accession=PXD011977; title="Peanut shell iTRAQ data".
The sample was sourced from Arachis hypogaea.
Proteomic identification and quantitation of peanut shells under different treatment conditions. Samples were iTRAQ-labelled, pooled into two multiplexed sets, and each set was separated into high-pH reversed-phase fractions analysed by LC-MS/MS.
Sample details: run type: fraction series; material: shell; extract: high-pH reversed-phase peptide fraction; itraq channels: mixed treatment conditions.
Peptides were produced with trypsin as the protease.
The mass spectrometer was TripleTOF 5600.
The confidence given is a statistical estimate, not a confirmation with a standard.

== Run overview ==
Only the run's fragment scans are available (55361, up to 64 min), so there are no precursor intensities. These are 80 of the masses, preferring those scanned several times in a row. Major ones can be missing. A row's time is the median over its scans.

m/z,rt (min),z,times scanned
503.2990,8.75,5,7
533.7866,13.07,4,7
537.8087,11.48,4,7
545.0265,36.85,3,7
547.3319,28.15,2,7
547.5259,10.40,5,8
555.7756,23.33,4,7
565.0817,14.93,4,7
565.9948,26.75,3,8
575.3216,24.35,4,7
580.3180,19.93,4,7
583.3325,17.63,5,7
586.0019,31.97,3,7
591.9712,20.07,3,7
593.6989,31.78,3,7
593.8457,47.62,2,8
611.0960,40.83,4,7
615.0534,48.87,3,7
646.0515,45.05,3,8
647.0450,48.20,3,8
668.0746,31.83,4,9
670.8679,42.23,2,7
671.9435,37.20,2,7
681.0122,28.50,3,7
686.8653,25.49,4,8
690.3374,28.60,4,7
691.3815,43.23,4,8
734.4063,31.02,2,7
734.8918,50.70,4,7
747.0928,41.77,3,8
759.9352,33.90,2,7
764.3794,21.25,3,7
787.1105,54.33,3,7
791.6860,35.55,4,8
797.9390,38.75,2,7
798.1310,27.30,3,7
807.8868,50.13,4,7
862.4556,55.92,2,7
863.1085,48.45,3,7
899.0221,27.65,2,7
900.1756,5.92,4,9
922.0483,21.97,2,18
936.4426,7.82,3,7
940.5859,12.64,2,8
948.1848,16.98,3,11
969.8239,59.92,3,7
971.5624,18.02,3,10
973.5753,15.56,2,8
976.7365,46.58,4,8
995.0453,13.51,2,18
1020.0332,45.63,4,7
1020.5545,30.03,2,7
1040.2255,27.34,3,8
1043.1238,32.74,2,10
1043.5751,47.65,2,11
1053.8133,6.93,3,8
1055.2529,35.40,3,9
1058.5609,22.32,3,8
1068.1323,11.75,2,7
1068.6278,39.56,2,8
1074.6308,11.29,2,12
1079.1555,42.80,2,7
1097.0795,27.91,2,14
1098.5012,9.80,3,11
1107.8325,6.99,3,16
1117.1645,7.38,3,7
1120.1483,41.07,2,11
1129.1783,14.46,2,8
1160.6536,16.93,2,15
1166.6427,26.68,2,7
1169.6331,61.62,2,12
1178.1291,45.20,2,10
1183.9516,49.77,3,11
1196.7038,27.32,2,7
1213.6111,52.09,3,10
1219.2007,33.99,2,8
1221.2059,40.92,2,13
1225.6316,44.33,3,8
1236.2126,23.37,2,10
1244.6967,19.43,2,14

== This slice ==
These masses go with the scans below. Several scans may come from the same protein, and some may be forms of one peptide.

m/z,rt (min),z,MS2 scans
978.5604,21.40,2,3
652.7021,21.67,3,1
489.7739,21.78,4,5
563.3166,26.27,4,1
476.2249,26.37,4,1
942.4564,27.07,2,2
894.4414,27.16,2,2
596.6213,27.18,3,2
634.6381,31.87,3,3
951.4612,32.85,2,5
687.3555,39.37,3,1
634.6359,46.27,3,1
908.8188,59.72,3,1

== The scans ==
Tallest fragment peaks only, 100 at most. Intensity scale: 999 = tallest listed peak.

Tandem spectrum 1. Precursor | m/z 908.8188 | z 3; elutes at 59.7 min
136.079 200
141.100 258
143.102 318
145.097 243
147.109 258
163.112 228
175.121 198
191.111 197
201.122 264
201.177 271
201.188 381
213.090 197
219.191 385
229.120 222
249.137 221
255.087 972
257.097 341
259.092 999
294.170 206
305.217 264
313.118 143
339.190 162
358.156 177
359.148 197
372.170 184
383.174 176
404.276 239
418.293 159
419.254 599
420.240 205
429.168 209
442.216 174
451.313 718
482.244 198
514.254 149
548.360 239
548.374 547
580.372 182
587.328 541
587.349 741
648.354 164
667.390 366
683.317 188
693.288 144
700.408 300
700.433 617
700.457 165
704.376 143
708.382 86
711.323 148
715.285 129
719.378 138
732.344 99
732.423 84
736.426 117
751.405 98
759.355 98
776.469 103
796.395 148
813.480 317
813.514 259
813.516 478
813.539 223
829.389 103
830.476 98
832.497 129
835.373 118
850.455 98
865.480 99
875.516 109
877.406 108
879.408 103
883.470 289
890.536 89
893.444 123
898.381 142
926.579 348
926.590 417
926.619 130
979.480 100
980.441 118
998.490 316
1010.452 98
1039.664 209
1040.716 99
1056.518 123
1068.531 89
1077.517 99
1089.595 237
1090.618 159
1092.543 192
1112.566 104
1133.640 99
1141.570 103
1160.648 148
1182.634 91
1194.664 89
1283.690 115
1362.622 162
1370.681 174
Peptide call: [+304.2054]-NPAILLLDEATSALDSESEK[+304.2054] [near certain]
What each peak is: 587.349 b3, 451.313 y1, 700.433 b4, 419.254 b1, 926.590 b6, 667.390 y3, 998.490 y6, 883.470 y5, 813.514 b5, 1039.664 b7, 580.372 y2, 1370.681 y10, 1182.634 y8

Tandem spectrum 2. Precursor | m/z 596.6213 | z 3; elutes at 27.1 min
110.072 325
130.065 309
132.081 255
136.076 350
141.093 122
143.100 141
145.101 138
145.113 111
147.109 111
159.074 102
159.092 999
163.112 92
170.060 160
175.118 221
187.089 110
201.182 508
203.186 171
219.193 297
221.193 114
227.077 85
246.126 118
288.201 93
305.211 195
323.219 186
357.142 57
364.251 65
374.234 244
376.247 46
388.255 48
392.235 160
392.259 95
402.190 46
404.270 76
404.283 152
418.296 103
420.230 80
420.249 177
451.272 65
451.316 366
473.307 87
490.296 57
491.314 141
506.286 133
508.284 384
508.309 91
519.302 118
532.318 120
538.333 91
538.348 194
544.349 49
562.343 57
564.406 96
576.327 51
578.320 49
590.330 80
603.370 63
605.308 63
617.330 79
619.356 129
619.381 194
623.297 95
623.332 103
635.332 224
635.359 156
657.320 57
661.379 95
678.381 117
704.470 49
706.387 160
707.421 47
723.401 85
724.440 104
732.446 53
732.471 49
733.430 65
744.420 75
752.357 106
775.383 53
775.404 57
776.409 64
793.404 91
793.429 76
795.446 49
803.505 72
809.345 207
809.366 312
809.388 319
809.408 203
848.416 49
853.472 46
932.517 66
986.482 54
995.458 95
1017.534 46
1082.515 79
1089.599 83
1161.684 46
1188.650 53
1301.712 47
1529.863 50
Peptide call: [+304.2054]-SWGASWGEDGYIR [near certain]
What each peak is: 159.092 imm. W, 508.284 y4, 136.076 imm. Y, 809.388 y7, 175.118 y1, 305.211 cleaved tag, 706.387 b4, 752.357 y6, 995.458 y8, 288.201 y2, 793.404 b5, 617.330 b3-H2O, 364.251 a1, 451.272 y3, 605.308 y5-H2O, 775.404 b5-H2O, 578.320 b2

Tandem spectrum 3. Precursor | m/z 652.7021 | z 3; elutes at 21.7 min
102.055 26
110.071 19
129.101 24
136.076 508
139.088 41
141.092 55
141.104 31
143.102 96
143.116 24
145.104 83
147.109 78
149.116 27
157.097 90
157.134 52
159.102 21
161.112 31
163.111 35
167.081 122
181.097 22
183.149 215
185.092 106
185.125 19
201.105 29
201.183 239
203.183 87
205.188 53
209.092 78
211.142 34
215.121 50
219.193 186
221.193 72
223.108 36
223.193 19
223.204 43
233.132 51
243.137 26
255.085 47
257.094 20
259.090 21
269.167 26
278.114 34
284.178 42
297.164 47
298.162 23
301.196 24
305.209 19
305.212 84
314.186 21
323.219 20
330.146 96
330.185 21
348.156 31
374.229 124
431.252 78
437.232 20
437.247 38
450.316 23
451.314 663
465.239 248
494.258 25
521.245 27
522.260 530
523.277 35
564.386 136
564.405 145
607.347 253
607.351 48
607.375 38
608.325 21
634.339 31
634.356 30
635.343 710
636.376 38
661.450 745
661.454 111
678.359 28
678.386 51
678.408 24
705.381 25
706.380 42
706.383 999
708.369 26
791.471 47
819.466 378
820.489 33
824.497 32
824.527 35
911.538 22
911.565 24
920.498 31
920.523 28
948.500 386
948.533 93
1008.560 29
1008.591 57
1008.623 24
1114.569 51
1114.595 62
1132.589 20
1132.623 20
Peptide call: [+304.2054]-C[+57.0215]GIAIEPSYPIK[+304.2054] [near certain]
What each peak is: 706.383 b4, 635.343 b3, 451.314 y1, 522.260 b2, 136.076 imm. Y, 948.500 b6, 819.466 b5, 465.239 b1, 183.149 internal PI-CO, 564.405 y2, 167.081 internal PS-H2O, 661.454 y3, 185.092 internal PS, 157.097 internal PS-CO, 1114.595 b8-H2O, 1008.591 y6, 678.386 a4, 607.351 a3, 791.471 a5, 437.247 a1, 824.527 y4, 211.142 internal PI, 102.055 imm. E, 494.258 a2, 911.538 y5, 1132.589 b8, 305.209 cleaved tag

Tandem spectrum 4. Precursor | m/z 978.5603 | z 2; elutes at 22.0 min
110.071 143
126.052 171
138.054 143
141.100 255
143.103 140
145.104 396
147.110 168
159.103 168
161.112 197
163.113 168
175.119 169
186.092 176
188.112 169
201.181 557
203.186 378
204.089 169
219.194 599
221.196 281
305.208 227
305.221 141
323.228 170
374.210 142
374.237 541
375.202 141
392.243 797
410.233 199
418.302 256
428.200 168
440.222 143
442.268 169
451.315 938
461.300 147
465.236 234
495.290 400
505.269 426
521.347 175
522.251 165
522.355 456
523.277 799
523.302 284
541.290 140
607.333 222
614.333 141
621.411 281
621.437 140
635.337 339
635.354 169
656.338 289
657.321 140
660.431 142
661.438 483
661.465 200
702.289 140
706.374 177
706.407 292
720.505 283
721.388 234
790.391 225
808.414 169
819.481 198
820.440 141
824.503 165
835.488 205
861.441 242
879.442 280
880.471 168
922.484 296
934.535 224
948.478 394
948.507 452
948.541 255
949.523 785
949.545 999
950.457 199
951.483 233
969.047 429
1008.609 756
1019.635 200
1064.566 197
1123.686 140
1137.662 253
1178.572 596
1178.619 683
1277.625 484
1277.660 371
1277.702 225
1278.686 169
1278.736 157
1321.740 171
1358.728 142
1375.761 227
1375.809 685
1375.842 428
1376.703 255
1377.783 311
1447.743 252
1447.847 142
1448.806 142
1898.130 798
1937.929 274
The same neutral mass as scan 3, at another charge and at about the same time. Recurring here: scan 3's b1, b3, b4, b5, b6, y1, y3 and y6.
Peptide call: [+304.2054]-C[+57.0215]GIAIEPSYPIK[+304.2054] [very likely]
What each peak is: 451.315 y1, 1008.609 y6, 948.507 b6, 1277.660 b9-H2O, 1137.662 y7, 465.236 b1, 661.465 y3, 819.481 b5, 706.374 b4, 635.354 b3, 824.503 y4

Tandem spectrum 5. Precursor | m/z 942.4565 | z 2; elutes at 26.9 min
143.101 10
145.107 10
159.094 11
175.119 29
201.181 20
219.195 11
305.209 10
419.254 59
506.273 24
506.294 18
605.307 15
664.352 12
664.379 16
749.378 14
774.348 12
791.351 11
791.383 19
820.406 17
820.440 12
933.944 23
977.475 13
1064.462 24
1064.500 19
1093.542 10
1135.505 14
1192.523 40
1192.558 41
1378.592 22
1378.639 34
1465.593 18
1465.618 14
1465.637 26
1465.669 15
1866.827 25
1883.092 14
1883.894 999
Peptide call: [+304.2054]-NSWGASWGED[-18.0106]GYIR [very likely]
What each peak is: 1883.894 precursor, 419.254 b1, 1192.523 y11, 1378.639 y12, 175.119 y1, 1465.637 y13, 1064.462 y9, 933.944 precursor-NH3++, 791.383 y7, 506.294 b2, 664.379 a3, 605.307 y5, 749.378 b4, 1135.505 y10, 774.348 y7-NH3, 820.440 b5, 159.094 imm. W, 1093.542 b7, 305.209 cleaved tag

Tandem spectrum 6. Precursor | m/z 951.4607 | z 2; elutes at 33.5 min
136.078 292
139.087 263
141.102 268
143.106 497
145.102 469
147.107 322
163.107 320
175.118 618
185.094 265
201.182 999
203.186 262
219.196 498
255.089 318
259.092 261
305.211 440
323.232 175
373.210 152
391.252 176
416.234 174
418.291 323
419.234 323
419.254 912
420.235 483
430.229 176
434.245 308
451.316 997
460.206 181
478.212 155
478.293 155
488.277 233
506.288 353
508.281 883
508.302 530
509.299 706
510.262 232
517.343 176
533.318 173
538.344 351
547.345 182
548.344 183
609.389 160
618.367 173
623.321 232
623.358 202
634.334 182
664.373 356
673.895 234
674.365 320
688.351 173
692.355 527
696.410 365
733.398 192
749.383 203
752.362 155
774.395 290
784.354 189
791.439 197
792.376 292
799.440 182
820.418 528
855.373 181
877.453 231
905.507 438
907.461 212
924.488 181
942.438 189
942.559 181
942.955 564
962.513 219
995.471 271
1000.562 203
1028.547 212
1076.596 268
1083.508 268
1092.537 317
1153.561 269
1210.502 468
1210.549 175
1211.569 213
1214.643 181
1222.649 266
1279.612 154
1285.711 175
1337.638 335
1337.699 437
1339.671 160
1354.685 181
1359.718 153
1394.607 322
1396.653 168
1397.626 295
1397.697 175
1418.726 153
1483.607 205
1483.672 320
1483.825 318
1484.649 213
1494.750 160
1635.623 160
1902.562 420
Relative to scan 5, the neutral mass is about 18.01 Da heavier. The peaks in common include that scan's b1, b2, b4 and y1. Moved by the same mass: that scan's y5 to 623.321, y11 to 1210.549, y12 to 1396.653, y13 to 1483.672.
Peptide call: [+304.2054]-NSWGASWGEDGYIR [near certain]
What each peak is: 419.254 b1, 508.281 y4, 175.118 y1, 942.955 precursor-NH3++, 820.418 b5, 692.355 b3, 305.211 cleaved tag, 664.373 a3, 506.288 b2, 1394.607 b10, 674.365 b3-H2O, 1483.672 y13, 434.245 y3-NH3, 136.078 imm. Y, 995.471 y8, 488.277 b2-H2O, 623.321 y5, 907.461 b6, 749.383 b4, 942.438 precursor-H2O++, 1210.549 y11, 1396.653 y12, 478.293 a2, 752.362 y6, 1279.612 b9

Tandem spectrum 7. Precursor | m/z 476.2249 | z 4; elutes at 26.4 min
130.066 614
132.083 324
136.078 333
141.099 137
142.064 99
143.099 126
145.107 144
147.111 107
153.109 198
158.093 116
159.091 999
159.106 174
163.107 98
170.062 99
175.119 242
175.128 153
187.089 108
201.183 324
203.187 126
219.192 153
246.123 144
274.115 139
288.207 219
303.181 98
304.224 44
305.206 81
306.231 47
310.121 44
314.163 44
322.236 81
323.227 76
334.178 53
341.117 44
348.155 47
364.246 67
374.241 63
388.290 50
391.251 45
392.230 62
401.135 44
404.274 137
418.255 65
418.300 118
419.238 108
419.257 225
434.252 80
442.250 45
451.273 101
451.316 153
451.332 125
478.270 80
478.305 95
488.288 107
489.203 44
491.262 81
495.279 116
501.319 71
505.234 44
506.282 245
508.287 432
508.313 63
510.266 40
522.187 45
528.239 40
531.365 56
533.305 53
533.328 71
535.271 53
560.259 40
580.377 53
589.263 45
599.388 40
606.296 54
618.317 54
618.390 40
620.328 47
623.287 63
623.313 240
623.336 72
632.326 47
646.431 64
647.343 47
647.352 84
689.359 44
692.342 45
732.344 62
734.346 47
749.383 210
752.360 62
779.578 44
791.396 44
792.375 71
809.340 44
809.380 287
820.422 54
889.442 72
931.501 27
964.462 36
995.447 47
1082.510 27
The same neutral mass as scan 6, at another charge, but 7 min earlier. Shared peaks include scan 6's b1, b2, b4, b5, y1, y4, y5 and y6.
Peptide call: [+304.2054]-NSWGASWGEDGYIR [near certain]
What each peak is: 159.091 imm. W, 508.287 y4, 136.078 imm. Y, 809.380 y7, 506.282 b2, 175.119 y1, 623.313 y5, 419.257 b1, 288.207 y2, 749.383 b4, 158.093 y1-NH3, 451.273 y3, 491.262 y4-NH3, 889.442 b6-H2O, 752.360 y6, 820.422 b5, 606.296 y5-NH3, 334.178 internal GYI, 734.346 y6-H2O, 995.447 y8, 1082.510 y9

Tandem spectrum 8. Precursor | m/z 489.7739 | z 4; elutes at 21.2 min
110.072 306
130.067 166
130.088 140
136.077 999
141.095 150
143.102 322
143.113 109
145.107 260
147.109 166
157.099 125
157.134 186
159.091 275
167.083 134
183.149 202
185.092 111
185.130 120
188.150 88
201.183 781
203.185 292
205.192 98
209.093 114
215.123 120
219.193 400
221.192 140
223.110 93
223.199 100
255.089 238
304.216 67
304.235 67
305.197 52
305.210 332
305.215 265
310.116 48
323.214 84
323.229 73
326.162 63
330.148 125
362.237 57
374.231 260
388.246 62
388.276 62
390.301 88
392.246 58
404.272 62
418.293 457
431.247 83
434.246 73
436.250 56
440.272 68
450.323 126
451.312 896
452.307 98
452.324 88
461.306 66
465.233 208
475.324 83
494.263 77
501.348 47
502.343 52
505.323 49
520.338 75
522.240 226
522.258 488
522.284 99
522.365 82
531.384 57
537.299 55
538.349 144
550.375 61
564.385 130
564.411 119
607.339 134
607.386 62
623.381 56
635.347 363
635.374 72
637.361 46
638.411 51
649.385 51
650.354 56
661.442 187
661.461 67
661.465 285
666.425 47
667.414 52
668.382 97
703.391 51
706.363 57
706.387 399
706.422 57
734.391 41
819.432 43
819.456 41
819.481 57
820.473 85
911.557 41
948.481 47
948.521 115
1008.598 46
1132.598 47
The same neutral mass as scan 3, at another charge and at about the same time. Shared peaks include that scan's b5, b6, b8, y1, y2, y3, y5 and y6.
Peptide call: [+304.2054]-C[+57.0215]GIAIEPSYPIK[+304.2054] [near certain]
What each peak is: 136.077 imm. Y, 451.312 y1, 522.258 b2, 706.387 b4, 635.347 b3, 305.215 cleaved tag, 564.411 y2, 948.521 b6, 494.263 a2, 661.461 y3, 819.481 b5, 1132.598 b8, 1008.598 y6, 911.557 y5

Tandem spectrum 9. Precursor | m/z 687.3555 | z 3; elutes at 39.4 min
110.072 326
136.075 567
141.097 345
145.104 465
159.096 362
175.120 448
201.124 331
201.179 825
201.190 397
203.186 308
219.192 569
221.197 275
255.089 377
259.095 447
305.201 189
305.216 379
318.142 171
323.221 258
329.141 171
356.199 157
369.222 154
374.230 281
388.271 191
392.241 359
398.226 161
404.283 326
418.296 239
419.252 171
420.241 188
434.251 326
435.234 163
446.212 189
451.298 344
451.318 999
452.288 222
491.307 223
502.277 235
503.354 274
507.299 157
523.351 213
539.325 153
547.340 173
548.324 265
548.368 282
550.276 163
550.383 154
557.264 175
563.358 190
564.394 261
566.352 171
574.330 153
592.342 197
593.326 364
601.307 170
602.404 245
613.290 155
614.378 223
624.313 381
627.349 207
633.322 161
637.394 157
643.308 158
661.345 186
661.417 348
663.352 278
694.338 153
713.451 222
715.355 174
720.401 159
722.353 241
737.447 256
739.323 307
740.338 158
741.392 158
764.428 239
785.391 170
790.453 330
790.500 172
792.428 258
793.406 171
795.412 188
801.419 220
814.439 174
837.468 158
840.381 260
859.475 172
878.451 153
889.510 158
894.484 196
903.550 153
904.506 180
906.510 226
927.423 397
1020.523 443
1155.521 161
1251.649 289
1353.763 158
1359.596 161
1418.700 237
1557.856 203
Peptide call: [+304.2054]-WTAELDLSTDTSNFR [very likely]
What each peak is: 175.120 y1, 1020.523 b6, 927.423 y8, 624.313 y5, 305.216 cleaved tag, 739.323 y6, 840.381 y7, 792.428 b4, 764.428 a4, 1418.700 b10-H2O, 592.342 b2, 1155.521 y10, 574.330 b2-H2O

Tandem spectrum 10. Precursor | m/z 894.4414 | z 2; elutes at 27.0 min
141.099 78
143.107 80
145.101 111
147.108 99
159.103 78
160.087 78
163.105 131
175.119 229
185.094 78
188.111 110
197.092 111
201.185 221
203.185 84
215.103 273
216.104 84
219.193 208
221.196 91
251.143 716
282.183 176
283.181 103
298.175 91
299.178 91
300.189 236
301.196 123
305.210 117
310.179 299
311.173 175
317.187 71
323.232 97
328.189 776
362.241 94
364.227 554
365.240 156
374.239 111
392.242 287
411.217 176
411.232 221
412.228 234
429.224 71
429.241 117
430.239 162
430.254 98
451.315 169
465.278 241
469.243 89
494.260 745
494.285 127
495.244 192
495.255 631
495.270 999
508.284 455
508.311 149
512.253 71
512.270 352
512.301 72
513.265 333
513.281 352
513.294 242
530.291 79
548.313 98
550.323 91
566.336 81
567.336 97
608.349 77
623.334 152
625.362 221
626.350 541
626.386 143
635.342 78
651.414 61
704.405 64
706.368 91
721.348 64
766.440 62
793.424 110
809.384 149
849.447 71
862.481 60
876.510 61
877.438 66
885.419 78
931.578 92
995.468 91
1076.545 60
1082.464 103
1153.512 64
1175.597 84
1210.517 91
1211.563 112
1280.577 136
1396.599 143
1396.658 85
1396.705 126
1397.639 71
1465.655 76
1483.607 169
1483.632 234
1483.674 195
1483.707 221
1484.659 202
The same neutral mass as scan 2, at another charge and at about the same time. Shared peaks include that scan's y1, y4, y7 and y8.
Peptide call: [+304.2054]-SWGASWGEDGYIR [likely]
What each peak is: 508.284 y4, 392.242 b1, 175.119 y1, 809.384 y7, 1396.599 y12, 1280.577 b9, 305.210 cleaved tag, 793.424 b5, 1082.464 y9, 995.468 y8, 550.323 a2, 706.368 b4, 635.342 b3, 885.419 precursor-H2O++, 1153.512 y10

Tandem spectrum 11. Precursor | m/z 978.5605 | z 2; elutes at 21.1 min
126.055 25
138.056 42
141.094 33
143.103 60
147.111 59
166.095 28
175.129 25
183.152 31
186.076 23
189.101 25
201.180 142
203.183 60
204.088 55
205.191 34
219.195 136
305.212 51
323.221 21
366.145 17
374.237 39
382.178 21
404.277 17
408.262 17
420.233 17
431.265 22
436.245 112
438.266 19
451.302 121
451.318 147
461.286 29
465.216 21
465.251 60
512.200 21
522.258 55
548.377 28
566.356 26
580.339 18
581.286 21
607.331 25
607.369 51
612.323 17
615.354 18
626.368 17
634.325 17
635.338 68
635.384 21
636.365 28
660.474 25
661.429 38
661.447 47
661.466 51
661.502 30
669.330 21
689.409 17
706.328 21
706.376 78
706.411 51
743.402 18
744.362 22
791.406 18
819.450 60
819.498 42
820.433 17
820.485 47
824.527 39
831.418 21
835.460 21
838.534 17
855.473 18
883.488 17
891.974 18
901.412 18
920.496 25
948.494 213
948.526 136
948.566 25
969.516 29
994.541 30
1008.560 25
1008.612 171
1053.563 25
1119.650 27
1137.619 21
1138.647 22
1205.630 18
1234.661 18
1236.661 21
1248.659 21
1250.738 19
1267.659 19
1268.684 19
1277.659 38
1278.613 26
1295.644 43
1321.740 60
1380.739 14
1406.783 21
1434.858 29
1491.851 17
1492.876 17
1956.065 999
The same precursor as scan 4. Recurring here: scan 4's b4, b6, y1 and y6.
Peptide call: [+304.2054]-C[+57.0215]GIAIEPSYPIK[+304.2054] [near certain]
What each peak is: 1008.612 y6, 451.318 y1, 948.526 b6, 706.376 b4, 635.338 b3, 465.251 b1, 522.258 b2, 305.212 cleaved tag, 661.447 y3, 1295.644 b9, 824.527 y4, 1277.659 b9-H2O, 1434.858 y10, 1119.650 y7-H2O, 1250.738 y8, 1267.659 a9, 1491.851 y11

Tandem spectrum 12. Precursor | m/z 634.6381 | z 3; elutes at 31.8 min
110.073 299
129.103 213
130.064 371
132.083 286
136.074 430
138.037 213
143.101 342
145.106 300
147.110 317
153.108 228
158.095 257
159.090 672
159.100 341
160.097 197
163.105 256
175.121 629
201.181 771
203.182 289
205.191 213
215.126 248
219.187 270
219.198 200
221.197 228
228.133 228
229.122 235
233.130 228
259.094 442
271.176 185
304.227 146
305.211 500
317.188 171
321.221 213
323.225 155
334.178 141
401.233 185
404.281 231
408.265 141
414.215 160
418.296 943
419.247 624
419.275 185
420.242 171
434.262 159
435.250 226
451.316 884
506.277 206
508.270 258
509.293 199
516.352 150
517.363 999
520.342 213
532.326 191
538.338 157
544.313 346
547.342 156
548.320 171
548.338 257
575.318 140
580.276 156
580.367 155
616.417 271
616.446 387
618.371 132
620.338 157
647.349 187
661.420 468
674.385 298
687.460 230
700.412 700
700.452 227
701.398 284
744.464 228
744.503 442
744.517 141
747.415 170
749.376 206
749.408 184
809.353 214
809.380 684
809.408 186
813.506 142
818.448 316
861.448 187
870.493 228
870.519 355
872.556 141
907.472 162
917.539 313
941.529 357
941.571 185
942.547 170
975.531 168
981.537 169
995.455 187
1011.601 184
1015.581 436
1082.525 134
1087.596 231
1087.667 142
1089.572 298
The same neutral mass as scan 6, at another charge, but 2 min earlier. Shared peaks include that scan's b1, b4, b6, y1 and y8.
Peptide call: [+304.2054]-NSWGASWGEDGYIR [very likely]
What each peak is: 809.380 y7, 159.090 imm. W, 175.121 y1, 419.247 b1, 305.211 cleaved tag, 136.074 imm. Y, 158.095 y1-NH3, 749.376 b4, 995.455 y8, 271.176 y2-NH3, 907.472 b6

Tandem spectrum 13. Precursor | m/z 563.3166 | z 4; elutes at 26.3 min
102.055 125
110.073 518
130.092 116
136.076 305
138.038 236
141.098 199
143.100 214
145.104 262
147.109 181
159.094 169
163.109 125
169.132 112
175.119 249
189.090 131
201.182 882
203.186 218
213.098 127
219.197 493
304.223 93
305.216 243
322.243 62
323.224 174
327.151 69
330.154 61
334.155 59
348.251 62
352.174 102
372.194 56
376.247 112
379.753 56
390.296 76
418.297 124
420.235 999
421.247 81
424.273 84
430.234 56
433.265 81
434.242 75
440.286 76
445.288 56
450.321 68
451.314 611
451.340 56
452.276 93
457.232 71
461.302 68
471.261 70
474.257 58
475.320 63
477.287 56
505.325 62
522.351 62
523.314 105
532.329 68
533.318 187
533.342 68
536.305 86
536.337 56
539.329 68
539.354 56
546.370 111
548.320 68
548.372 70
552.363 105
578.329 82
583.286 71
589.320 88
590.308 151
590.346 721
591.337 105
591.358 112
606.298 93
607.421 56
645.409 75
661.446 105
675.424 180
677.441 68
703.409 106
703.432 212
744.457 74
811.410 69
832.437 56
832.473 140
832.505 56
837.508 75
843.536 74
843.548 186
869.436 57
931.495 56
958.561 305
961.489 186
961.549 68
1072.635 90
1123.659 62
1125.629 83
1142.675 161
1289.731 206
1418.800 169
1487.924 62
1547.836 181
Peptide call: [+304.2054]-DLGLEEFALDVHK[+304.2054]R [near certain]
What each peak is: 420.235 b1, 590.346 b3, 110.073 imm. H, 958.561 y5, 175.119 y1, 703.432 b4, 533.318 b2, 843.548 y4, 1547.836 y10, 1418.800 y9, 1142.675 y7, 832.473 b5, 102.055 imm. E, 505.325 a2, 536.337 y6++, 607.421 y2

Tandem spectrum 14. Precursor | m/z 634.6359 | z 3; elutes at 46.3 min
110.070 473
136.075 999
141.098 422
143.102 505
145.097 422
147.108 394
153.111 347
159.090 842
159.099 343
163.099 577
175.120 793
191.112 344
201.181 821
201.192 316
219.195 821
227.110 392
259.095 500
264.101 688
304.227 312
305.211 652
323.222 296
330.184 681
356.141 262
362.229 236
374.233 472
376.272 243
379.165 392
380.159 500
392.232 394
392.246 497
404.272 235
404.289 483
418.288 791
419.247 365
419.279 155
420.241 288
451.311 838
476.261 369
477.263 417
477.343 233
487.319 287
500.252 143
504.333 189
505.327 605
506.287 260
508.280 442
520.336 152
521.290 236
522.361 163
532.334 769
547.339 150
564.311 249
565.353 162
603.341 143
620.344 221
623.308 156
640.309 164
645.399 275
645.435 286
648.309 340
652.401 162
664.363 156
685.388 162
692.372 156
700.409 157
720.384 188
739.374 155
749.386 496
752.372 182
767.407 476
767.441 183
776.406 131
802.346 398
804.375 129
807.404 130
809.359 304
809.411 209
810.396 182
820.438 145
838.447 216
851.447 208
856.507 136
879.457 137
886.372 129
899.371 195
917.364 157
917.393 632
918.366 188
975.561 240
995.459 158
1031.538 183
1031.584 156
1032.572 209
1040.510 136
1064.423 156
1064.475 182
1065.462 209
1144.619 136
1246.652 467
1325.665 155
The same precursor as scan 12, but 14 min later. Shared peaks include scan 12's b4, y1 and y8.
Peptide call: [+304.2054]-NSWGASWGEDGYIR [near certain]
What each peak is: 136.075 imm. Y, 159.090 imm. W, 175.120 y1, 305.211 cleaved tag, 749.386 b4, 508.280 y4, 506.287 b2, 1065.462 y9-NH3, 752.372 y6, 1064.475 y9-H2O, 995.459 y8, 692.372 b3, 623.308 y5, 664.363 a3, 820.438 b5

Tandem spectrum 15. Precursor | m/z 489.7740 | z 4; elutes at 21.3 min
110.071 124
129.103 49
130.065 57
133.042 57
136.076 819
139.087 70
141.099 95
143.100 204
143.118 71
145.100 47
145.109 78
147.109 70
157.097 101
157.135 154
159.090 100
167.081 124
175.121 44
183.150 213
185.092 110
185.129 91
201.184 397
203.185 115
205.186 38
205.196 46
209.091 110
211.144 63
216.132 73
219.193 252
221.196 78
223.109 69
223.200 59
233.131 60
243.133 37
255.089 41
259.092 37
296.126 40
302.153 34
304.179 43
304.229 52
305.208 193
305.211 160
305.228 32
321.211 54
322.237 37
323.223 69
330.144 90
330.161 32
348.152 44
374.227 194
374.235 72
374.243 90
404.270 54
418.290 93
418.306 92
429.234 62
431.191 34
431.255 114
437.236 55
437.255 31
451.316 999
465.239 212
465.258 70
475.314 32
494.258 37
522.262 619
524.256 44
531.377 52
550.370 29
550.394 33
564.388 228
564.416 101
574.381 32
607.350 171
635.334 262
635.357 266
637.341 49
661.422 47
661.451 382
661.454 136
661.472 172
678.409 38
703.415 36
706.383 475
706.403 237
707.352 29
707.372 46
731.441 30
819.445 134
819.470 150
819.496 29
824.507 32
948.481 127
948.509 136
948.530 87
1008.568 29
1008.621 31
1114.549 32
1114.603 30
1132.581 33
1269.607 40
The same precursor as scan 8 and at about the same time. Shared peaks include that scan's b2, b3, b4, b5, b6, b8, y1 and y3.
Peptide call: [+304.2054]-C[+57.0215]GIAIEPSYPIK[+304.2054] [near certain]
What each peak is: 451.316 y1, 136.076 imm. Y, 522.262 b2, 706.383 b4, 635.357 b3, 465.239 b1, 607.350 a3, 305.211 cleaved tag, 819.470 b5, 661.454 y3, 948.509 b6, 330.144 internal PSY-H2O, 133.042 imm. C(cam), 348.152 internal PSY, 1132.581 b8, 824.507 y4, 437.255 a1, 1008.621 y6, 1114.603 b8-H2O

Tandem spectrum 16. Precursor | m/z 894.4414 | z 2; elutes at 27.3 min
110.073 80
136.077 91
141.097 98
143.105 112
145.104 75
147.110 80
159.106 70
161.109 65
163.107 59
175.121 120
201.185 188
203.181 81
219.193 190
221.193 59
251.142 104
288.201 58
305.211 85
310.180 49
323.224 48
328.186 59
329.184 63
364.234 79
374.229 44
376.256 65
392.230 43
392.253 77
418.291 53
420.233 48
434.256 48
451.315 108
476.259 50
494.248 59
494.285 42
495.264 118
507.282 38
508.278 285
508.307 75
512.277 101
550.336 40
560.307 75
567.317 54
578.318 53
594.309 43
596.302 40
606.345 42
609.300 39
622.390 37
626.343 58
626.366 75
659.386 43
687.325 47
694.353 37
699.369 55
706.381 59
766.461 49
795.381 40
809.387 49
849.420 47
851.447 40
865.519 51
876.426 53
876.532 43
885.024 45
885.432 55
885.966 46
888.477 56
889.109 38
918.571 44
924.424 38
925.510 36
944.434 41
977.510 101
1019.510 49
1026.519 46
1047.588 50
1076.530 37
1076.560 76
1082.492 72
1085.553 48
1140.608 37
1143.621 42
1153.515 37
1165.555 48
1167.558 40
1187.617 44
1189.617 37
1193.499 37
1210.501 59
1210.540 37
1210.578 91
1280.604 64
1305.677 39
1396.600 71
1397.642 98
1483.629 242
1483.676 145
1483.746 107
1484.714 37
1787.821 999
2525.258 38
Same neutral mass as scan 2, at another charge and at about the same time. Recurring here: that scan's b2, b4, y1, y2, y4 and y7.
Peptide call: [+304.2054]-SWGASWGEDGYIR [near certain]
What each peak is: 508.278 y4, 175.121 y1, 136.077 imm. Y, 305.211 cleaved tag, 560.307 b2-H2O, 1082.492 y9, 1280.604 b9, 706.381 b4, 288.201 y2, 885.432 precursor-H2O++, 578.318 b2, 809.387 y7, 1165.555 b8, 550.336 a2, 1210.540 y11, 1153.515 y10, 1193.499 y11-NH3

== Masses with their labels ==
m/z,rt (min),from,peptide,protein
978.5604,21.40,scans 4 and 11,[+304.2054]-C[+57.0215]GIAIEPSYPIK[+304.2054],Cysteine proteinase (A0A445CXS3)
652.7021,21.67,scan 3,[+304.2054]-C[+57.0215]GIAIEPSYPIK[+304.2054],Cysteine proteinase (A0A445CXS3)
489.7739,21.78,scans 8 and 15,[+304.2054]-C[+57.0215]GIAIEPSYPIK[+304.2054],Cysteine proteinase (A0A445CXS3)
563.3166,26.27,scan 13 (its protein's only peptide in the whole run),[+304.2054]-DLGLEEFALDVHK[+304.2054]R,DEK-C domain-containing protein (A0A444X460) (rests on one peptide)
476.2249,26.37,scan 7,[+304.2054]-NSWGASWGEDGYIR,Cysteine proteinase (A0A445CXS3)
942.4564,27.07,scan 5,[+304.2054]-NSWGASWGED[-18.0106]GYIR,Cysteine proteinase (A0A445CXS3)
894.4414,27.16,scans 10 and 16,[+304.2054]-SWGASWGEDGYIR,Cysteine proteinase (A0A445CXS3)
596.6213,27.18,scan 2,[+304.2054]-SWGASWGEDGYIR,Cysteine proteinase (A0A445CXS3)
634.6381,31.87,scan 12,[+304.2054]-NSWGASWGEDGYIR,Cysteine proteinase (A0A445CXS3)
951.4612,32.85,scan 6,[+304.2054]-NSWGASWGEDGYIR,Cysteine proteinase (A0A445CXS3)
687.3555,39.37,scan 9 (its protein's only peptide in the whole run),[+304.2054]-WTAELDLSTDTSNFR,DEX1 C-terminal domain-containing protein (A0A445AJY6) (rests on one peptide)
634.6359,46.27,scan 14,[+304.2054]-NSWGASWGEDGYIR,Cysteine proteinase (A0A445CXS3)
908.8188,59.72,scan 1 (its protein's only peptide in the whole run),[+304.2054]-NPAILLLDEATSALDSESEK[+304.2054],ABC transporter B family member (A0A445CRE3) (rests on one peptide)

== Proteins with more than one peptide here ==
- Scans 2, 3, 4, 5, 6, 7, 8, 11, 12, 14, 15 and 16: 3 peptides of Cysteine proteinase (Ahy_A06g030910, A0A445CXS3). These scans cover residues 319-332 and 345-356 of its 465 residues. Scan 10 may belong here too.